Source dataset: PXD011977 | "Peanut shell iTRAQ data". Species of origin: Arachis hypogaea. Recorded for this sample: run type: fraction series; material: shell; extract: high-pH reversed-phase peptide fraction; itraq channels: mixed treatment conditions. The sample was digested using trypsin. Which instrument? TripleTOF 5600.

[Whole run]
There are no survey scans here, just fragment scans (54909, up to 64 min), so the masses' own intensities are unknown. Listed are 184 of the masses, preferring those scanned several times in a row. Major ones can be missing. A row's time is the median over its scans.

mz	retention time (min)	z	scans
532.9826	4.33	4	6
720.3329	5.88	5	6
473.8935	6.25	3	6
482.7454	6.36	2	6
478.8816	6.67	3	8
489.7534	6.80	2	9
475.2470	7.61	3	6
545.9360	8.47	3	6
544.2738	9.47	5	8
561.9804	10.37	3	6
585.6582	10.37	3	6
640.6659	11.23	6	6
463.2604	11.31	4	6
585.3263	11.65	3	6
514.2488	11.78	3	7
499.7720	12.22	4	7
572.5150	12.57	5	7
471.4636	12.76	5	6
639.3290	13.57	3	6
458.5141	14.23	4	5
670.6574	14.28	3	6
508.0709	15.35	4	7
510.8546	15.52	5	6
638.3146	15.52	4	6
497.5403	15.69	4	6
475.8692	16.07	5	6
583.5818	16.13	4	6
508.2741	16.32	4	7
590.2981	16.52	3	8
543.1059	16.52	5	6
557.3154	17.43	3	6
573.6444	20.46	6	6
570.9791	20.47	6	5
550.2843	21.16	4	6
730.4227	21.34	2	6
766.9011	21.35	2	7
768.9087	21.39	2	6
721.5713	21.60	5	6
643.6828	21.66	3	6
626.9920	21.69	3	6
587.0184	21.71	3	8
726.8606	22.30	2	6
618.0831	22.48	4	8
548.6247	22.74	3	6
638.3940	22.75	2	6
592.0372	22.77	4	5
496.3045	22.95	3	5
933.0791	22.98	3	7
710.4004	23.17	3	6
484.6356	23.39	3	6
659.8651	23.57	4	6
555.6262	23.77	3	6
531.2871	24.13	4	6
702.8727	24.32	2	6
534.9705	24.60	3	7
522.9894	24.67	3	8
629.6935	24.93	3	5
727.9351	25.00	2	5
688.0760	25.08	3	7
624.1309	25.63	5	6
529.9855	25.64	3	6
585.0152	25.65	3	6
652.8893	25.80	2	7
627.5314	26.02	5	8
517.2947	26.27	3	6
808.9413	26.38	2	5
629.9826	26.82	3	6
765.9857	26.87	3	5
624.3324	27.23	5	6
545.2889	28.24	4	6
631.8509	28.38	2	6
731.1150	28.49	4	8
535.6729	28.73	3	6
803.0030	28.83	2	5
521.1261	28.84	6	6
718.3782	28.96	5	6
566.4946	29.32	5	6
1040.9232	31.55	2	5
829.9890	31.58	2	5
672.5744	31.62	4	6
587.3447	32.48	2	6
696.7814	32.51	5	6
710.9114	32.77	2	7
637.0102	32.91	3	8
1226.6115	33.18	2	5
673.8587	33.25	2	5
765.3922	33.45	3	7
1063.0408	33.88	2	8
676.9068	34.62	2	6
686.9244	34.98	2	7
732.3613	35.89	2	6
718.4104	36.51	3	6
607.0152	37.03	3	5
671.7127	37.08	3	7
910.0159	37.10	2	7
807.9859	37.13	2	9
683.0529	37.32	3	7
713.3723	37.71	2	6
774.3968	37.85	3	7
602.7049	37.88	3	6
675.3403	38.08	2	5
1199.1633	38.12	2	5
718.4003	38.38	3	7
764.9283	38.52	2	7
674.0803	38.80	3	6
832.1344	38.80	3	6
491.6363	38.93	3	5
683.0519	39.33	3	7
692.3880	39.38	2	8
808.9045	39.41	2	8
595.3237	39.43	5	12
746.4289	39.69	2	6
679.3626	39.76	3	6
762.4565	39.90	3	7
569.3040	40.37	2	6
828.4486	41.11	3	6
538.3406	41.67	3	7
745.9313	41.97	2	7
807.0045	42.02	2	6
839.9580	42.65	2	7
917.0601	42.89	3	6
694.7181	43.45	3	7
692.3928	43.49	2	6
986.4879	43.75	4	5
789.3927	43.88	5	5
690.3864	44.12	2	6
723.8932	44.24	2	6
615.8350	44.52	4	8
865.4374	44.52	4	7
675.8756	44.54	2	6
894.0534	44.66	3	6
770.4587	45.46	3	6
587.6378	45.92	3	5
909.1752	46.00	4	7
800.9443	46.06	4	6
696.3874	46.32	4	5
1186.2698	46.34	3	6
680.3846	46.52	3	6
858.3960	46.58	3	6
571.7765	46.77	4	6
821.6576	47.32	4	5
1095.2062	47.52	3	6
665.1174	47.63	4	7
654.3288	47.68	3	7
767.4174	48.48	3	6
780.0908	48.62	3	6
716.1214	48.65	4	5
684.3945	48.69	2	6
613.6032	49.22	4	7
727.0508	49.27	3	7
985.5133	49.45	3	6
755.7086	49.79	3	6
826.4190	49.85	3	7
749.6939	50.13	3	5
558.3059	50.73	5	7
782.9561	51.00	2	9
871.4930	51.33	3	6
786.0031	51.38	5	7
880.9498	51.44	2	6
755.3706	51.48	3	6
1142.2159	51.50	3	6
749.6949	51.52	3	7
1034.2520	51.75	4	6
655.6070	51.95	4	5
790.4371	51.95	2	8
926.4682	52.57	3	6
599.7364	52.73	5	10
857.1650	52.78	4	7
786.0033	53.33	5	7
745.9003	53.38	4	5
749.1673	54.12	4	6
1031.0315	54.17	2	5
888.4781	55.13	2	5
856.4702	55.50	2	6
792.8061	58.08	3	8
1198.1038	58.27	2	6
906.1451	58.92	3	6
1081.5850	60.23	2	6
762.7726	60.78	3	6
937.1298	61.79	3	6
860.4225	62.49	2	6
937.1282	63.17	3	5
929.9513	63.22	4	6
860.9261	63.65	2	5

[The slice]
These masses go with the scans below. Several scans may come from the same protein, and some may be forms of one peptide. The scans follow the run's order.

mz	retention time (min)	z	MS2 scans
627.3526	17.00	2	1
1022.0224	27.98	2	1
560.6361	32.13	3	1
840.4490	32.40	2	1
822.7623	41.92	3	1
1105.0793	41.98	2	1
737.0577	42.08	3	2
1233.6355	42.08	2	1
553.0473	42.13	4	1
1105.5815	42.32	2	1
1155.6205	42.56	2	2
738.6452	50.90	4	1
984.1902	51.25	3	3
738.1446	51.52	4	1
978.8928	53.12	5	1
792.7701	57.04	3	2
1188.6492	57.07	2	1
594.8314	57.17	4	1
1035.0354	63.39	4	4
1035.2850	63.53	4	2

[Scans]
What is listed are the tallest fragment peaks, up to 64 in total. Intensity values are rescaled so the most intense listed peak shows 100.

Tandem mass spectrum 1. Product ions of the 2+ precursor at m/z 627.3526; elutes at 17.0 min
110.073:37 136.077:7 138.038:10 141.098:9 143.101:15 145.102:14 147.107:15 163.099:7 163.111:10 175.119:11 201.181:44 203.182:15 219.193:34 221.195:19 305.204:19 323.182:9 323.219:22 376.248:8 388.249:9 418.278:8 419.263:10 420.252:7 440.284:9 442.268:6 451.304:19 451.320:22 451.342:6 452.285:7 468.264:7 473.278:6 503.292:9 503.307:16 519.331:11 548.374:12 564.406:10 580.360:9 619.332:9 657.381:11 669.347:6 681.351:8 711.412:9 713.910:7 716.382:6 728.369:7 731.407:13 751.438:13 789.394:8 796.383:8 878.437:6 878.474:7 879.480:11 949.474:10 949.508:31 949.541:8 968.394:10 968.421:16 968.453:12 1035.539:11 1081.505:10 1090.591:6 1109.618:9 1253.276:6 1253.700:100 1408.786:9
Possible identities:
  [iTRAQ8plex]-AFIDQVTR [90%]
Fragment matches: 175.12 [y1], 503.29 [y4], 731.41 [y6], 878.47 [y7], 376.25 [b1], 751.44 [b4], 879.48 [b5]

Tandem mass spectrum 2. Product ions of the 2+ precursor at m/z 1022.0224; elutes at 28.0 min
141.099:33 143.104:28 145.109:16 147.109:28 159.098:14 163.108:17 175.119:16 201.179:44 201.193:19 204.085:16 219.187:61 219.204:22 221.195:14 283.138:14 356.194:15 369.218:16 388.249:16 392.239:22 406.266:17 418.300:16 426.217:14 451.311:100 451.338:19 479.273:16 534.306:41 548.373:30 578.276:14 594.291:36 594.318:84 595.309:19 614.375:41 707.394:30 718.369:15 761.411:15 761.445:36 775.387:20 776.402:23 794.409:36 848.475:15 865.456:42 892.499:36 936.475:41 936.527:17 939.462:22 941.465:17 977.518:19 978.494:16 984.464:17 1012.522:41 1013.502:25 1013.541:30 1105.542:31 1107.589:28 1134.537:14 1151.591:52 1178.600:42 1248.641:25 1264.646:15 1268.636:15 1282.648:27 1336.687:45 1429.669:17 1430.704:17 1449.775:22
Possible identities:
  [iTRAQ8plex]-SSDLSAASQMFYK[iTRAQ8plex] [99%]
Fragment matches: 451.31 [y1], 614.38 [y2], 761.45 [y3], 892.50 [y4], 1107.59 [y6], 1178.60 [y7], 1336.69 [y9], 1449.78 [y10], 392.24 [b1], 479.27 [b2], 594.29 [b3], 707.39 [b4], 794.41 [b5], 865.46 [b6], 936.48 [b7], 1151.59 [b9], 1282.65 [b10], 1429.67 [b11], 776.40 [b5-H2O], 1134.54 [b9-NH3], 1013.54 [parent-NH3²⁺]

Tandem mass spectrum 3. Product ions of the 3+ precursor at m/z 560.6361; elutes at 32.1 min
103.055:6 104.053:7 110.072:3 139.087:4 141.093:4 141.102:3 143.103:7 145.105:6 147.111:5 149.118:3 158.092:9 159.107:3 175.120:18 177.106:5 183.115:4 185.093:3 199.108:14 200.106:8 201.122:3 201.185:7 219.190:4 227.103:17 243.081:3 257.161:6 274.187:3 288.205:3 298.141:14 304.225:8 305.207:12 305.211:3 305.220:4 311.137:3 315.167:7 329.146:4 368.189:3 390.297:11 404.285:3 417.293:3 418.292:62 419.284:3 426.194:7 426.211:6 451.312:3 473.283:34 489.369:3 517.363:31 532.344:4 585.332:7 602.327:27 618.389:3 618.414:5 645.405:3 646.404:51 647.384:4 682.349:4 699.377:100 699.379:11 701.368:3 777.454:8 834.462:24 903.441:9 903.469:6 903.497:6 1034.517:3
Possible identities:
  [iTRAQ8plex]-LVEMGFPEAQVR [99%]
Fragment matches: 175.12 [y1], 274.19 [y2], 473.28 [y4], 602.33 [y5], 699.38 [y6], 903.47 [y8], 1034.52 [y9], 418.29 [b1], 517.36 [b2], 646.40 [b3], 777.45 [b4], 834.46 [b5], 158.09 [y1-NH3], 257.16 [y2-NH3], 682.35 [y6-NH3], 390.30 [a1], 489.37 [a2], 618.41 [a3], 199.11 [internal PE-CO], 227.10 [internal PE], 298.14 [internal PEA], 311.14 [internal EAQ-H2O], 329.15 [internal EAQ], 104.05 [Imm-M], 305.21 [tag ion]

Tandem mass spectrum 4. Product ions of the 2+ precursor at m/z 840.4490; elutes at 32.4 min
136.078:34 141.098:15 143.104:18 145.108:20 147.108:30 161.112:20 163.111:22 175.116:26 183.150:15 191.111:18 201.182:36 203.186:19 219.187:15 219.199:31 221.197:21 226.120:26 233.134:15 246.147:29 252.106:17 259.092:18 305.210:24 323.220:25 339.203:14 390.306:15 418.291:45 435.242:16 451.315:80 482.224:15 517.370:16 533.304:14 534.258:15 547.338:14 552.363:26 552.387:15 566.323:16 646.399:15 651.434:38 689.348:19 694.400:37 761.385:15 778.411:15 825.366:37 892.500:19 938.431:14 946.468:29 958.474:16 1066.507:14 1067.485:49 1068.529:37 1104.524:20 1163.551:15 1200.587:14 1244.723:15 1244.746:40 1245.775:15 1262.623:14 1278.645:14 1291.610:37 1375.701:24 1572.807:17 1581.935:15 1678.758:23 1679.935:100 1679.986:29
The same neutral mass as scan 3, at another charge and at about the same time. Recurring here: that scan's b1, b2, b3 and y1.
Possible identities:
  [iTRAQ8plex]-LVEMGFPEAQVR [90%]
Fragment matches: 175.12 [y1], 1163.55 [y10], 1262.62 [y11], 418.29 [b1], 517.37 [b2], 646.40 [b3], 1278.65 [b9], 390.31 [a1], 305.21 [tag ion]

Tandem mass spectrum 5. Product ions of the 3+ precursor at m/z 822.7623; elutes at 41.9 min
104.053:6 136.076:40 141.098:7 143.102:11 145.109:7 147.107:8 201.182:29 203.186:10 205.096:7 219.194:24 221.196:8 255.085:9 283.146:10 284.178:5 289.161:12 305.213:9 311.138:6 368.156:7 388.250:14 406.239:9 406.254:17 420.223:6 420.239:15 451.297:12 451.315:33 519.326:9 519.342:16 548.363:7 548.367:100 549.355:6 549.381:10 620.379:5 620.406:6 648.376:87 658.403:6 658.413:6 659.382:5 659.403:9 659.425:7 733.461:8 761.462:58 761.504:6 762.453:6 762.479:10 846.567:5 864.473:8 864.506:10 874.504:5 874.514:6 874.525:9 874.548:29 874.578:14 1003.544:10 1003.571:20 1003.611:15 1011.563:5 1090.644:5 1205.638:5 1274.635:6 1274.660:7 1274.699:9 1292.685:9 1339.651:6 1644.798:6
Possible identities:
  [iTRAQ8plex]-TLELLESN[Deamidated]SYFGMQPK[iTRAQ8plex] [95%]
Fragment matches: 451.32 [y1], 548.37 [y2], 864.51 [y5], 1011.56 [y6], 406.25 [b1], 519.34 [b2], 648.38 [b3], 761.46 [b4], 874.55 [b5], 1003.61 [b6], 1090.64 [b7], 1205.64 [b8], 1292.69 [b9], 658.41 [y3-H2O], 659.40 [y3-NH3], 1274.66 [b9-H2O], 620.38 [a3], 205.10 [internal FG], 311.14 [internal YF], 368.16 [internal YFG], 104.05 [Imm-M], 136.08 [Imm-Y], 305.21 [tag ion]

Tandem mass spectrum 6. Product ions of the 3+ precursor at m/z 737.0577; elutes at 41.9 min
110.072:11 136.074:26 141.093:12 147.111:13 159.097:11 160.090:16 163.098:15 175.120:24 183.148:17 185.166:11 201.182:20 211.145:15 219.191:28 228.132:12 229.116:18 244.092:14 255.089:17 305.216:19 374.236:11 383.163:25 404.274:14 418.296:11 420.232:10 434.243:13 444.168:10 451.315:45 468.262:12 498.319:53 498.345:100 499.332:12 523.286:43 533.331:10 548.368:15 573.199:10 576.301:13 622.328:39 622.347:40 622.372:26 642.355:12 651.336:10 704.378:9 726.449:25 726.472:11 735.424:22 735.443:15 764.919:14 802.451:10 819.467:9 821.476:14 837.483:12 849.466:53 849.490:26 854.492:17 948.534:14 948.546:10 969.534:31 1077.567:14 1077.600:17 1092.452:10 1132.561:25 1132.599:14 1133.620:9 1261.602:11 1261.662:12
Possible identities:
  [iTRAQ8plex]-SMVINVEYN[Deamidated]QLDPLLR [75%]
  [iTRAQ8plex]-SMVINVEYNQ[Deamidated]LDPLLR [25%]
The fragments leave the site open.
Fragment matches (first sequence): 175.12 [y1], 498.35 [y4], 726.45 [y6], 969.53 [y8], 1132.60 [y9], 1261.66 [y10], 523.29 [b2], 622.35 [b3], 735.44 [b4], 849.49 [b5], 948.55 [b6], 1077.60 [b7], 837.48 [y7-NH3], 622.33 [y10-H2O²⁺], 136.07 [Imm-Y], 305.22 [tag ion]

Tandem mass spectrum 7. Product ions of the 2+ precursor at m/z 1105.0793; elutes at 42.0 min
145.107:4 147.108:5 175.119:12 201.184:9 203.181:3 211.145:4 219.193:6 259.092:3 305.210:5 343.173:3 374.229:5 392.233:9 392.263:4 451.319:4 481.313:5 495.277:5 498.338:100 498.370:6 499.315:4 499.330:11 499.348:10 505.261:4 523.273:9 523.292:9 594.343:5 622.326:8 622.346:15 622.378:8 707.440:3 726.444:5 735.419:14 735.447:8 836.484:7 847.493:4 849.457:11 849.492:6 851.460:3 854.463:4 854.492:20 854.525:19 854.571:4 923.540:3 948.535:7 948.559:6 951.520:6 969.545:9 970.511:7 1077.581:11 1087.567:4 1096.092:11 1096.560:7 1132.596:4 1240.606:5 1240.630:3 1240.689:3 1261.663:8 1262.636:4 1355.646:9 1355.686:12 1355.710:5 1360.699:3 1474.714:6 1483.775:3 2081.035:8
Possible identities:
  [iTRAQ8plex]-SMVINVEYN[Deamidated]QLDPLLR [99%]
Fragment matches: 175.12 [y1], 498.34 [y4], 726.44 [y6], 854.53 [y7], 969.55 [y8], 1132.60 [y9], 1261.66 [y10], 1360.70 [y11], 523.29 [b2], 622.35 [b3], 735.45 [b4], 849.49 [b5], 948.56 [b6], 1077.58 [b7], 1240.63 [b8], 1355.69 [b9], 481.31 [y4-NH3], 836.48 [y7-H2O], 951.52 [y8-H2O], 622.33 [y10-H2O²⁺], 707.44 [a4], 1096.09 [parent-H2O²⁺], 211.15 [internal PL]

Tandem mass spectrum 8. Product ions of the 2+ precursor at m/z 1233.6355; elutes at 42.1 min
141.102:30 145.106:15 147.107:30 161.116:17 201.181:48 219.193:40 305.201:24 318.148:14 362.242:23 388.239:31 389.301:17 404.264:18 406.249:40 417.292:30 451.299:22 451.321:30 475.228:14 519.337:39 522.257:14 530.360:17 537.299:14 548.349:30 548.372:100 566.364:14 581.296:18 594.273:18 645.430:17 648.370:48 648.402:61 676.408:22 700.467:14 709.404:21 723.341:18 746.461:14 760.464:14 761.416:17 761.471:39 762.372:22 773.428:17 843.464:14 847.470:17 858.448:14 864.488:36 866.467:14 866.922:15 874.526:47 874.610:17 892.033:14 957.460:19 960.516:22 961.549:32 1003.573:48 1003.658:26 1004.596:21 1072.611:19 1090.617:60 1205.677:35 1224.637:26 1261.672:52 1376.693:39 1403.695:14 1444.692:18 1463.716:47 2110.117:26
Same neutral mass as scan 5, in a different charge state and at about the same time. Recurring here: scan 5's b2, b4, y1, y2 and y5.
Possible identities:
  [iTRAQ8plex]-TLELLESN[Deamidated]SYFGMQPK[iTRAQ8plex] [98%]
Fragment matches: 451.32 [y1], 548.37 [y2], 864.49 [y5], 1261.67 [y8], 1376.69 [y9], 1463.72 [y10], 519.34 [b2], 761.47 [b4], 1090.62 [b7], 1205.68 [b8], 530.36 [y2-H2O], 847.47 [y5-NH3], 723.34 [y10-H2O²⁺], 1072.61 [b7-H2O], 1224.64 [parent-H2O²⁺]

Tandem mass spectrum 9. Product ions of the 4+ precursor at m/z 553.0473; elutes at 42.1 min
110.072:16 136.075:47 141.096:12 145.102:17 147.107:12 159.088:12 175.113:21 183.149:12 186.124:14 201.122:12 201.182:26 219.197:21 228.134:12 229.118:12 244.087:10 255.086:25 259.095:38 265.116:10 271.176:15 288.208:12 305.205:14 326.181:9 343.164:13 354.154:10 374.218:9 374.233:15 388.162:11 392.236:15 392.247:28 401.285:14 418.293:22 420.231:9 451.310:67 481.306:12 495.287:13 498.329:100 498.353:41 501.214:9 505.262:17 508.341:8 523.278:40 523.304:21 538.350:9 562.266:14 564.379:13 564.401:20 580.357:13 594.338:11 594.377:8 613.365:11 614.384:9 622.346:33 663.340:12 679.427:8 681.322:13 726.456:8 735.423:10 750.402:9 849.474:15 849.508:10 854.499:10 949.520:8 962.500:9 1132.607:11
Possible identities:
  [iTRAQ8plex]-SMVINVEYN[Deamidated]QLDPLLR [45%]
  [iTRAQ8plex]-SMVINVEYNQLDPLLR as its M+1 isotope [40%]
The 1 Da shift has two readings: isotope or deamidation.
Fragment matches (first sequence): 288.21 [y2], 401.29 [y3], 613.37 [y5], 726.46 [y6], 854.50 [y7], 1132.61 [y9], 392.25 [b1], 523.28 [b2], 622.35 [b3], 849.47 [b5], 271.18 [y2-NH3], 481.31 [y4-NH3], 495.29 [a2], 136.08 [Imm-Y]

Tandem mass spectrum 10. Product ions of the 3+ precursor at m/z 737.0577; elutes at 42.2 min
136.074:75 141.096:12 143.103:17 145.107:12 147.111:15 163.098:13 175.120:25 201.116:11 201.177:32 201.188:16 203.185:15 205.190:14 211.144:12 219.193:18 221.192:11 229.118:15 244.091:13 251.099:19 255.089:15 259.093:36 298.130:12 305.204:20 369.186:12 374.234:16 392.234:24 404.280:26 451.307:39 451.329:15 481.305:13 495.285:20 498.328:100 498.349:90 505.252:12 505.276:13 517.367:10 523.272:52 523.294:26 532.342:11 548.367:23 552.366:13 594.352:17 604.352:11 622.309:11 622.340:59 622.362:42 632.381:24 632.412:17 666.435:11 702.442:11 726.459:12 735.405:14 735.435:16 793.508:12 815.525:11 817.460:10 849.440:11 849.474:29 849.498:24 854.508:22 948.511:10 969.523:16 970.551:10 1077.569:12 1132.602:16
Same neutral mass as scan 7, at another charge and at about the same time. The peaks in common include scan 7's b4, b5, y1, y4, y6, y7, y8 and y9.
Possible identities:
  [iTRAQ8plex]-SMVINVEYN[Deamidated]QLDPLLR [95%]
Fragment matches: 175.12 [y1], 498.35 [y4], 726.46 [y6], 854.51 [y7], 969.52 [y8], 1132.60 [y9], 523.29 [b2], 622.36 [b3], 735.44 [b4], 849.47 [b5], 481.31 [y4-NH3], 622.31 [y10-H2O²⁺], 505.28 [b2-H2O], 604.35 [b3-H2O], 495.29 [a2], 594.35 [a3], 136.07 [Imm-Y]

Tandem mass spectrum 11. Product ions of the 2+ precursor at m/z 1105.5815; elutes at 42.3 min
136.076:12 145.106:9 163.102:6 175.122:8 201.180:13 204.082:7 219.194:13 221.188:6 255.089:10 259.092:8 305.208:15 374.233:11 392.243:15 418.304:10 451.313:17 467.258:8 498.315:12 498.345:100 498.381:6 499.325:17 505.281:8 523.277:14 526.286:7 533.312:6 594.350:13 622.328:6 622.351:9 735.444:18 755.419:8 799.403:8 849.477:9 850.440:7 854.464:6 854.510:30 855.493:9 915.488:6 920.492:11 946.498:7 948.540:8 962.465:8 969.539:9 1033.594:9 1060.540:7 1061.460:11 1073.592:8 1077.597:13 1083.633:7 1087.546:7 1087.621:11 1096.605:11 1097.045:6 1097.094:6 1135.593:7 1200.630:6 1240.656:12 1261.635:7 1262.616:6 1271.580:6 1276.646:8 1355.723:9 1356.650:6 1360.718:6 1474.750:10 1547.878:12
Possible identities:
  [iTRAQ8plex]-SMVINVEYN[Deamidated]QLDPLLR as its M+1 isotope [75%]
  [iTRAQ8plex]-SMVINVEYNQ[Deamidated]LDPLLR as its M+1 isotope [15%]
Fragment matches (first sequence): 175.12 [y1], 498.35 [y4], 854.51 [y7], 969.54 [y8], 1261.64 [y10], 1360.72 [y11], 1474.75 [y12], 392.24 [b1], 523.28 [b2], 622.35 [b3], 735.44 [b4], 849.48 [b5], 948.54 [b6], 1077.60 [b7], 1240.66 [b8], 622.33 [y10-H2O²⁺], 505.28 [b2-H2O], 594.35 [a3], 136.08 [Imm-Y]

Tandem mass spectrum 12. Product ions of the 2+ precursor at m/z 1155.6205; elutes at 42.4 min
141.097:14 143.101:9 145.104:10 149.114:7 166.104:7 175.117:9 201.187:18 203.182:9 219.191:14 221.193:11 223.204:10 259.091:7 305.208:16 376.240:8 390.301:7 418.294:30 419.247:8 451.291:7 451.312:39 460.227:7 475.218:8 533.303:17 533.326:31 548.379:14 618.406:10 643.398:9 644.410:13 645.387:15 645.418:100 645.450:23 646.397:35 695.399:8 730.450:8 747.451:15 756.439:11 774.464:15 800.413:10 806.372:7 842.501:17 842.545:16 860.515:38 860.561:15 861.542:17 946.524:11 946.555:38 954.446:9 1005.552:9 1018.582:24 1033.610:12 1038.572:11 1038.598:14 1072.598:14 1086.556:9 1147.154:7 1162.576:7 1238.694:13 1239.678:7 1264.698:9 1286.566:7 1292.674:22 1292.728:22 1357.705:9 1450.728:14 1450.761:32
Possible identities:
  [iTRAQ8plex]-IDITLPDGYPFEPPK[iTRAQ8plex] [90%]
Fragment matches: 451.31 [y1], 548.38 [y2], 645.42 [y3], 774.46 [y4], 1018.58 [y6], 1238.69 [y8], 1450.76 [y10], 418.29 [b1], 533.33 [b2], 646.40 [b3], 747.45 [b4], 1072.60 [b7], 1292.73 [b9], 756.44 [y4-H2O], 842.55 [b5-H2O], 390.30 [a1], 618.41 [a3], 1264.70 [a9], 1147.15 [parent-NH3²⁺]

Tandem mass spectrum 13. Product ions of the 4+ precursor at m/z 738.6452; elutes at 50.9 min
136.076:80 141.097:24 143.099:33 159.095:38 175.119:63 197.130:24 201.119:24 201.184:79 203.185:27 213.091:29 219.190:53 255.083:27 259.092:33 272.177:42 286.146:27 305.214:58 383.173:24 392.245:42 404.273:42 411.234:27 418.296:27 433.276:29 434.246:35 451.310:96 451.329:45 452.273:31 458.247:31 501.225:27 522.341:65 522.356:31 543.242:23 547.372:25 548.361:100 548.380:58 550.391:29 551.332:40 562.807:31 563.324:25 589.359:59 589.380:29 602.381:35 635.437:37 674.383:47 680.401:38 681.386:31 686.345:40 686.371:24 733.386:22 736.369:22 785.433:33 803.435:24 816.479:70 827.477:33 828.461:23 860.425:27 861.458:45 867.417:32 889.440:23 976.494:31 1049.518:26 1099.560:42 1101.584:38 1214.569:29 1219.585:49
Possible identities:
  [iTRAQ8plex]-QVGVQVADPVVQVLN[Deamidated]GQEVEVWPR as its M+1 isotope [85%]
Fragment matches: 175.12 [y1], 272.18 [y2], 458.25 [y3], 686.37 [y5], 785.43 [y6], 1099.56 [y9], 1214.57 [y10], 433.28 [b1], 589.36 [b3], 816.48 [b5], 305.21 [tag ion]

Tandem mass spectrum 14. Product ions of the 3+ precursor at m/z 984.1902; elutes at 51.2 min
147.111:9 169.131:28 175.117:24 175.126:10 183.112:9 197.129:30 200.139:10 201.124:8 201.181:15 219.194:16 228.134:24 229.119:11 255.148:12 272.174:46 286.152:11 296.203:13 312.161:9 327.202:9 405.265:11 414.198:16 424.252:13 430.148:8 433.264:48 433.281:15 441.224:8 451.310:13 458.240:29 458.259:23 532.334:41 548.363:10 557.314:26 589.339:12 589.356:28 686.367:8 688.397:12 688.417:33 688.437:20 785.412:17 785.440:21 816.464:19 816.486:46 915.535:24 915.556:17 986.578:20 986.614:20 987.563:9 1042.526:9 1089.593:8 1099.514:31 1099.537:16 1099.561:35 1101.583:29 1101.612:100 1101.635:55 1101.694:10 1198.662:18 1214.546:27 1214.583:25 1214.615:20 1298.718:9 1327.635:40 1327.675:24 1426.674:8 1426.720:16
Possible identities:
  [iTRAQ8plex]-QVGVQVADPVVQVLN[Deamidated]GQEVEVWPR [90%]
Fragment matches: 175.12 [y1], 272.17 [y2], 458.26 [y3], 557.31 [y4], 686.37 [y5], 785.44 [y6], 1042.53 [y8], 1099.56 [y9], 1214.58 [y10], 1327.68 [y11], 1426.72 [y12], 433.26 [b1], 532.33 [b2], 589.36 [b3], 688.44 [b4], 816.49 [b5], 915.56 [b6], 986.58 [b7], 1101.61 [b8], 1198.66 [b9], 255.15 [y2-NH3], 441.22 [y3-NH3], 169.13 [internal PV-CO], 197.13 [internal PV], 200.14 [internal VQ-CO], 201.12 [internal LN[Deamidated]-CO], 228.13 [internal VQ], 229.12 [internal LN[Deamidated]], 286.15 [internal VW], 327.20 [internal VQV], 414.20 [internal QVAD], 424.25 [internal PVVQ]

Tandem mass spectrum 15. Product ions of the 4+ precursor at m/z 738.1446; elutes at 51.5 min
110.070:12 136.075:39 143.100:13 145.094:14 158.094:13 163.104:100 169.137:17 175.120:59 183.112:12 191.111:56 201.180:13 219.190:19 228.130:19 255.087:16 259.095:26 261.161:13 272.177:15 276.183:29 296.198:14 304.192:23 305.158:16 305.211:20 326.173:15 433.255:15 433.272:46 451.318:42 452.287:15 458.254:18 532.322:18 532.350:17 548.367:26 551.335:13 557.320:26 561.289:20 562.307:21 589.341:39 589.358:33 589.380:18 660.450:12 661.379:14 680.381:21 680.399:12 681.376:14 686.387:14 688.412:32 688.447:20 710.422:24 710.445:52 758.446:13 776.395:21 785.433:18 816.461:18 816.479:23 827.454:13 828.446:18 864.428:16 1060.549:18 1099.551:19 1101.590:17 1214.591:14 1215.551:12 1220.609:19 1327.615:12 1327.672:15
Against scan 14, the neutral mass is about 1.00 Da lighter. The peaks in common include scan 14's b1, b3, b5, y1, y3, y4, y6 and y9.
Possible identities:
  [iTRAQ8plex]-QVGVQVADPVVQVLNGQEVEVWPR [90%]
Fragment matches: 175.12 [y1], 458.25 [y3], 557.32 [y4], 785.43 [y6], 1099.55 [y9], 433.27 [b1], 532.35 [b2], 589.36 [b3], 816.48 [b5], 158.09 [y1-NH3], 305.21 [tag ion]

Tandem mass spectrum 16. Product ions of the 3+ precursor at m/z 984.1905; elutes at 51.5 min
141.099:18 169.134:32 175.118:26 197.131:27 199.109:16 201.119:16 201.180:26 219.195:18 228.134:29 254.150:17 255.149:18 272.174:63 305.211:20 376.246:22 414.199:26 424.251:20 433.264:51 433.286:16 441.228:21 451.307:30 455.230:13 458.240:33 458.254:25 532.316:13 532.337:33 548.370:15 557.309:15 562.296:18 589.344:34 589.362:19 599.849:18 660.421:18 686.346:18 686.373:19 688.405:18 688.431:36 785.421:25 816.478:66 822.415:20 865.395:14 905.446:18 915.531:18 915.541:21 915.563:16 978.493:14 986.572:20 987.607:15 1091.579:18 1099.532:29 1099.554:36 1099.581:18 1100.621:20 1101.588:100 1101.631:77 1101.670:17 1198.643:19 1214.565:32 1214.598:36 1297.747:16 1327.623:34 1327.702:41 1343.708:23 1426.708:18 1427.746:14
Same precursor as scan 14 and at about the same time. Shared peaks include that scan's y1, y2, y3, y4, y5, y9, y10 and y12.
Possible identities:
  [iTRAQ8plex]-QVGVQVADPVVQVLN[Deamidated]GQEVEVWPR [98%]
Fragment matches: 175.12 [y1], 272.17 [y2], 458.25 [y3], 557.31 [y4], 686.37 [y5], 785.42 [y6], 1099.55 [y9], 1214.57 [y10], 1426.71 [y12], 433.26 [b1], 532.34 [b2], 589.36 [b3], 688.43 [b4], 816.48 [b5], 915.56 [b6], 1101.63 [b8], 1297.75 [b10], 255.15 [y2-NH3], 441.23 [y3-NH3], 414.20 [internal QVAD], 305.21 [tag ion]

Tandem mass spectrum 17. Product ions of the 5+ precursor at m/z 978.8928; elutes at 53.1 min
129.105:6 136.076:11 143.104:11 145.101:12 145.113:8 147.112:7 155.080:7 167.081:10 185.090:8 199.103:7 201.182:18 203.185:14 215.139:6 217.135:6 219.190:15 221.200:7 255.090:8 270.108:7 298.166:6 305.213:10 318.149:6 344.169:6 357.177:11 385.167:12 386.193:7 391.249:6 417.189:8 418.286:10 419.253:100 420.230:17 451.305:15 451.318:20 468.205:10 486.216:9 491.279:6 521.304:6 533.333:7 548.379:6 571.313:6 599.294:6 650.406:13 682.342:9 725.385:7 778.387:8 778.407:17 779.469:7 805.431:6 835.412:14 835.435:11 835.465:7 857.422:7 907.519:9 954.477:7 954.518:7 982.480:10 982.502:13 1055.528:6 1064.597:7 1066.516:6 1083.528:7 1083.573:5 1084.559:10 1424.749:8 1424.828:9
Possible identities:
  [iTRAQ8plex]-NPFDGFTPSVPTGETLTFADENFIK[iTRAQ8plex]YEEAGVQEAQK[iTRAQ8plex] as its M+1 isotope [70%]
  [iTRAQ8plex]-NPFDGFTPSVPTGETLTFADEN[Deamidated]FIK[iTRAQ8plex]YEEAGVQEAQK[iTRAQ8plex] [15%]
The 1 Da shift has two readings: isotope or deamidation.
Fragment matches (first sequence): 451.32 [y1], 650.41 [y3], 779.47 [y4], 907.52 [y5], 419.25 [b1], 778.41 [b4], 835.44 [b5], 982.50 [b6], 1083.53 [b7], 1066.52 [b7-NH3], 357.18 [internal VQE], 136.08 [Imm-Y], 305.21 [tag ion]

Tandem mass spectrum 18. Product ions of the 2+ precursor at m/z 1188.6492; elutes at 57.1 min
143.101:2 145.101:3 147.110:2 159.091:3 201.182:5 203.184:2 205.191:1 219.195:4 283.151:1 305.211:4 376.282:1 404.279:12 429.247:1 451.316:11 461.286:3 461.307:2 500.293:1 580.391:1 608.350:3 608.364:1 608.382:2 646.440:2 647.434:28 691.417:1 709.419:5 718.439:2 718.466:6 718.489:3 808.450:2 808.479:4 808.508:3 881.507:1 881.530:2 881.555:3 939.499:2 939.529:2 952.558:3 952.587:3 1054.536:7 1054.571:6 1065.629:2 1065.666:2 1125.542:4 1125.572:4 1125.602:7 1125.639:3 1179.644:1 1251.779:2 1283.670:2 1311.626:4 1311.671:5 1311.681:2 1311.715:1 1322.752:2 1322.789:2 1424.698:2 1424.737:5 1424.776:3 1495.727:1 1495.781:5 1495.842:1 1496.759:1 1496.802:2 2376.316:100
Possible identities:
  [iTRAQ8plex]-VGFTVMDAWLAYAPVK[iTRAQ8plex] [99%]
Fragment matches: 451.32 [y1], 647.43 [y3], 718.47 [y4], 881.53 [y5], 952.59 [y6], 1065.67 [y7], 1322.79 [y9], 404.28 [b1], 461.31 [b2], 608.36 [b3], 709.42 [b4], 808.48 [b5], 939.53 [b6], 1054.57 [b7], 1125.60 [b8], 1311.67 [b9], 1424.74 [b10], 1495.78 [b11], 691.42 [b4-H2O], 376.28 [a1], 1283.67 [a9], 1179.64 [parent-H2O²⁺], 2376.32 [parent], 159.09 [Imm-W], 305.21 [tag ion]

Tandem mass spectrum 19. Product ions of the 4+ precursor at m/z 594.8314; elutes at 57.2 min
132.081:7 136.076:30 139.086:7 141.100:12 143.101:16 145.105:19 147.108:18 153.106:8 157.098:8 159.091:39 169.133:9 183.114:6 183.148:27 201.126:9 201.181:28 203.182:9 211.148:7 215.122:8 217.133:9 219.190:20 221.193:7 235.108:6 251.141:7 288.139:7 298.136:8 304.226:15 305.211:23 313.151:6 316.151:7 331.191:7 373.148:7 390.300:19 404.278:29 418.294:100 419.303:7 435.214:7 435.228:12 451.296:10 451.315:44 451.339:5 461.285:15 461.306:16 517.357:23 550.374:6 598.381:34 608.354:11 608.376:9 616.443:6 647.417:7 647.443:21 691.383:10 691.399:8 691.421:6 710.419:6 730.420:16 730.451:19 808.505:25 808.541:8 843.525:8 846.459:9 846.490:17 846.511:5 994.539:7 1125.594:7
Same neutral mass as scan 18, in a different charge state and at about the same time. The peaks in common include scan 18's b1, b2, b3, b8, y1 and y3.
Possible identities:
  [iTRAQ8plex]-VGFTVMDAWLAYAPVK[iTRAQ8plex] [90%]
Fragment matches: 451.32 [y1], 647.44 [y3], 404.28 [b1], 461.31 [b2], 608.38 [b3], 1125.59 [b8], 691.40 [b4-H2O], 136.08 [Imm-Y], 159.09 [Imm-W], 305.21 [tag ion]

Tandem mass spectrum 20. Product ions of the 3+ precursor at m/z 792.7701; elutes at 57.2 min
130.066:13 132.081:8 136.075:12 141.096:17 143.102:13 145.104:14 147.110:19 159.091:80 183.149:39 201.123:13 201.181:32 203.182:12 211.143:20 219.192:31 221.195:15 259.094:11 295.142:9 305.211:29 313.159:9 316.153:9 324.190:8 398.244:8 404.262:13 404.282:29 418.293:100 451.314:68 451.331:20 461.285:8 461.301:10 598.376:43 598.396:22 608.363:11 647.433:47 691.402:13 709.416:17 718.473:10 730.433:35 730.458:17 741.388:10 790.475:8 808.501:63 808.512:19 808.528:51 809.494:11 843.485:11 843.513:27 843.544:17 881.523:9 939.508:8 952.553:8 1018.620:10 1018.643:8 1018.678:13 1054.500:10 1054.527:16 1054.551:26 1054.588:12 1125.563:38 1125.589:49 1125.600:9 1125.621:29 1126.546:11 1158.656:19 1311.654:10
Same neutral mass as scan 18, in a different charge state and at about the same time. The peaks in common include that scan's b4, b7, b8, b9, y1, y3, y4 and y5.
Possible identities:
  [iTRAQ8plex]-VGFTVMDAWLAYAPVK[iTRAQ8plex] [99%]
Fragment matches: 451.31 [y1], 647.43 [y3], 718.47 [y4], 881.52 [y5], 404.28 [b1], 461.30 [b2], 608.36 [b3], 709.42 [b4], 808.50 [b5], 1054.55 [b7], 1125.59 [b8], 1311.65 [b9], 691.40 [b4-H2O], 790.48 [b5-H2O], 136.08 [Imm-Y], 159.09 [Imm-W], 305.21 [tag ion]

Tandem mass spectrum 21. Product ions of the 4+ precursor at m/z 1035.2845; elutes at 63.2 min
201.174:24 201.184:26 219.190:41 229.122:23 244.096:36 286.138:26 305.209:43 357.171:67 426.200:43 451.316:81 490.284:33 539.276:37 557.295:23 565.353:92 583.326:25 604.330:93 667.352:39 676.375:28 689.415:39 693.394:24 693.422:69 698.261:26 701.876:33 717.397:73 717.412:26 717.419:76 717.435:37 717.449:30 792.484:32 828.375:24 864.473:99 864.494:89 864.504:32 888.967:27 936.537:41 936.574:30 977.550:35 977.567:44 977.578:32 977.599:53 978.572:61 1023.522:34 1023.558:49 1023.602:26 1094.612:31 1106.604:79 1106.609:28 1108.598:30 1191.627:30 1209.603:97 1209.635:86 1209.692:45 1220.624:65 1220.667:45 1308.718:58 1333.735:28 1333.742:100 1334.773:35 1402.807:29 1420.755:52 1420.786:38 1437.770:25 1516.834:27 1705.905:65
Possible identities:
  [iTRAQ8plex]-GQNIFIENLSLDGALIIDAVDNAEVN[Deamidated]ASGSVQNK[iTRAQ8plex] [85%]
  [iTRAQ8plex]-GQNIFIENLSLDGALIIDAVDN[Deamidated]AEVNASGSVQNK[iTRAQ8plex] [5%]
The fragments leave the site open.
Fragment matches (first sequence): 451.32 [y1], 565.35 [y2], 693.42 [y3], 792.48 [y4], 936.54 [y6], 1023.56 [y7], 1094.61 [y8], 1209.64 [y9], 1308.72 [y10], 1437.77 [y11], 490.28 [b2], 604.33 [b3], 717.42 [b4], 864.49 [b5], 977.57 [b6], 1106.61 [b7], 1220.67 [b8], 1333.74 [b9], 1420.79 [b10], 1705.91 [b13], 1191.63 [y9-H2O], 1516.83 [b11-NH3], 286.14 [internal LDG]

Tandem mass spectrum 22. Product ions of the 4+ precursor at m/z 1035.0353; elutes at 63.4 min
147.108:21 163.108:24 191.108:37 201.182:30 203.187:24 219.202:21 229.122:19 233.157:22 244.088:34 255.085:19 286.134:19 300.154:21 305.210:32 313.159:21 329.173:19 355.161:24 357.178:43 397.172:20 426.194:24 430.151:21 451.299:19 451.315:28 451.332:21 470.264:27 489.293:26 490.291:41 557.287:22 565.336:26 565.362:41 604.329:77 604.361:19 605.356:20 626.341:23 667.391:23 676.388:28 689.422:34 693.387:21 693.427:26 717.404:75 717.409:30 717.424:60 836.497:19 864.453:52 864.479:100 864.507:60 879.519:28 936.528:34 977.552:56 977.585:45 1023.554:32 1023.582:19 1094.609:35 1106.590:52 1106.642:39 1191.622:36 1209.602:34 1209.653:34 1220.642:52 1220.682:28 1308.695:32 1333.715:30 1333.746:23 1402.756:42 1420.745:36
Compared with scan 21, this peptide measures about 1.00 Da lighter. The peaks in common include scan 21's b6, b8, b9, y1, y2, y3, y6 and y8.
Possible identities:
  [iTRAQ8plex]-GQNIFIENLSLDGALIIDAVDNAEVNASGSVQNK[iTRAQ8plex] [90%]
Fragment matches: 451.32 [y1], 565.36 [y2], 693.43 [y3], 879.52 [y5], 936.53 [y6], 1023.58 [y7], 1094.61 [y8], 1402.76 [y25²⁺], 490.29 [b2], 604.33 [b3], 717.42 [b4], 864.48 [b5], 977.59 [b6], 1220.64 [b8], 1333.75 [b9], 1420.75 [b10], 676.39 [y3-NH3], 1191.62 [y9-NH3], 689.42 [a4], 836.50 [a5], 300.15 [internal IDA], 357.18 [internal IEN], 470.26 [internal IENL], 305.21 [tag ion]

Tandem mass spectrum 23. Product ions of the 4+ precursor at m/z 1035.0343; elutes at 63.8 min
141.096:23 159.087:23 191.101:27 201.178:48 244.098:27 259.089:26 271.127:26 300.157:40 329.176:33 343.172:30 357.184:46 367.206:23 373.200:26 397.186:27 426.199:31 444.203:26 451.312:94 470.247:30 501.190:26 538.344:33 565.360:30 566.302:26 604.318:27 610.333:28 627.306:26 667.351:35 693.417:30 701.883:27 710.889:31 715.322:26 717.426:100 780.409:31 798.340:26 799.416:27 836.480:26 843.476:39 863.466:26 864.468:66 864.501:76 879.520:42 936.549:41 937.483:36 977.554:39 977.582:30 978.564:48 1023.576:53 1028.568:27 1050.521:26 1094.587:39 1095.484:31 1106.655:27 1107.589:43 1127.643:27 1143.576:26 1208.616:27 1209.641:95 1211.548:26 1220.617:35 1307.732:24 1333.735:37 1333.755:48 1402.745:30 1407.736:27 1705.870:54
The same precursor as scan 22 and at about the same time. The peaks in common include scan 22's b9, y1, y2, y3, y5, y6, y7 and y25²⁺.
Possible identities:
  [iTRAQ8plex]-GQNIFIENLSLDGALIIDAVDNAEVNASGSVQNK[iTRAQ8plex] [90%]
Fragment matches: 451.31 [y1], 565.36 [y2], 693.42 [y3], 879.52 [y5], 936.55 [y6], 1023.58 [y7], 1307.73 [y10], 1402.75 [y25²⁺], 717.43 [b4], 864.50 [b5], 977.58 [b6], 1333.74 [b9], 300.16 [internal IDA]

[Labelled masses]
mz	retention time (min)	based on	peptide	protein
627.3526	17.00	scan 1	[iTRAQ8plex]-AFIDQVTR	UTP-monosaccharide-1-phosphate uridylyltransferase (A0A445BST8)
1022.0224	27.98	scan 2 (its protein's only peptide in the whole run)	[iTRAQ8plex]-SSDLSAASQMFYK[iTRAQ8plex]	V-SNARE coiled-coil homology domain-containing protein (A0A445AVJ8) (rests on one peptide)
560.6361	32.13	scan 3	[iTRAQ8plex]-LVEMGFPEAQVR	E2 ubiquitin-conjugating enzyme (A0A445C1Y5)
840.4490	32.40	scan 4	[iTRAQ8plex]-LVEMGFPEAQVR	E2 ubiquitin-conjugating enzyme (A0A445C1Y5)
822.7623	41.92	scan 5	[iTRAQ8plex]-TLELLESN[Deamidated]SYFGMQPK[iTRAQ8plex]	UTP-monosaccharide-1-phosphate uridylyltransferase (A0A445BST8)
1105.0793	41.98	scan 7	[iTRAQ8plex]-SMVINVEYN[Deamidated]QLDPLLR	UTP-monosaccharide-1-phosphate uridylyltransferase (A0A445BST8)
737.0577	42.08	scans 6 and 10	[iTRAQ8plex]-SMVINVEYN[Deamidated]QLDPLLR	UTP-monosaccharide-1-phosphate uridylyltransferase (A0A445BST8)
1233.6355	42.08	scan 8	[iTRAQ8plex]-TLELLESN[Deamidated]SYFGMQPK[iTRAQ8plex]	UTP-monosaccharide-1-phosphate uridylyltransferase (A0A445BST8)
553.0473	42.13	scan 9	[iTRAQ8plex]-SMVINVEYN[Deamidated]QLDPLLR (uncertain)	UTP-monosaccharide-1-phosphate uridylyltransferase (A0A445BST8)
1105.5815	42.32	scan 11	[iTRAQ8plex]-SMVINVEYN[Deamidated]QLDPLLR as its M+1 isotope (uncertain)	UTP-monosaccharide-1-phosphate uridylyltransferase (A0A445BST8)
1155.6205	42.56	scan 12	[iTRAQ8plex]-IDITLPDGYPFEPPK[iTRAQ8plex]	E2 ubiquitin-conjugating enzyme (A0A445C1Y5)
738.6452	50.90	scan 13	[iTRAQ8plex]-QVGVQVADPVVQVLN[Deamidated]GQEVEVWPR as its M+1 isotope	UTP-monosaccharide-1-phosphate uridylyltransferase (A0A445BST8)
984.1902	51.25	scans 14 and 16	[iTRAQ8plex]-QVGVQVADPVVQVLN[Deamidated]GQEVEVWPR	UTP-monosaccharide-1-phosphate uridylyltransferase (A0A445BST8)
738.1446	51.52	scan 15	[iTRAQ8plex]-QVGVQVADPVVQVLNGQEVEVWPR	UTP-monosaccharide-1-phosphate uridylyltransferase (A0A445BST8)
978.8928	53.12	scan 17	[iTRAQ8plex]-NPFDGFTPSVPTGETLTFADENFIK[iTRAQ8plex]YEEAGVQEAQK[iTRAQ8plex] as its M+1 isotope (uncertain)	UTP-monosaccharide-1-phosphate uridylyltransferase (A0A445BST8)
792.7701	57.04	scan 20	[iTRAQ8plex]-VGFTVMDAWLAYAPVK[iTRAQ8plex]	UTP-monosaccharide-1-phosphate uridylyltransferase (A0A445BST8)
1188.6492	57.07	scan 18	[iTRAQ8plex]-VGFTVMDAWLAYAPVK[iTRAQ8plex]	UTP-monosaccharide-1-phosphate uridylyltransferase (A0A445BST8)
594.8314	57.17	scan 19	[iTRAQ8plex]-VGFTVMDAWLAYAPVK[iTRAQ8plex]	UTP-monosaccharide-1-phosphate uridylyltransferase (A0A445BST8)
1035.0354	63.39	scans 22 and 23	[iTRAQ8plex]-GQNIFIENLSLDGALIIDAVDNAEVNASGSVQNK[iTRAQ8plex]	UTP-monosaccharide-1-phosphate uridylyltransferase (A0A445BST8)
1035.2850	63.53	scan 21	[iTRAQ8plex]-GQNIFIENLSLDGALIIDAVDNAEVN[Deamidated]ASGSVQNK[iTRAQ8plex] (site uncertain)	UTP-monosaccharide-1-phosphate uridylyltransferase (A0A445BST8)

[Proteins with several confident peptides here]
- Scans 1, 5, 6, 7, 8, 9, 10, 11, 13, 14, 15, 16, 17, 18, 19, 20, 21, 22 and 23: 7 peptides of UTP-monosaccharide-1-phosphate uridylyltransferase (Ahy_A08g038181, A0A445BST8). These scans cover residues 47-54, 82-117, 188-203, 318-333, 415-430, 465-488 and 522-555 of its 612 residues.
- Scans 3, 4 and 12: 2 peptides of E2 ubiquitin-conjugating enzyme (Ahy_A08g041189, A0A445C1Y5). These scans cover residues 54-68 and 179-190 of its 208 residues.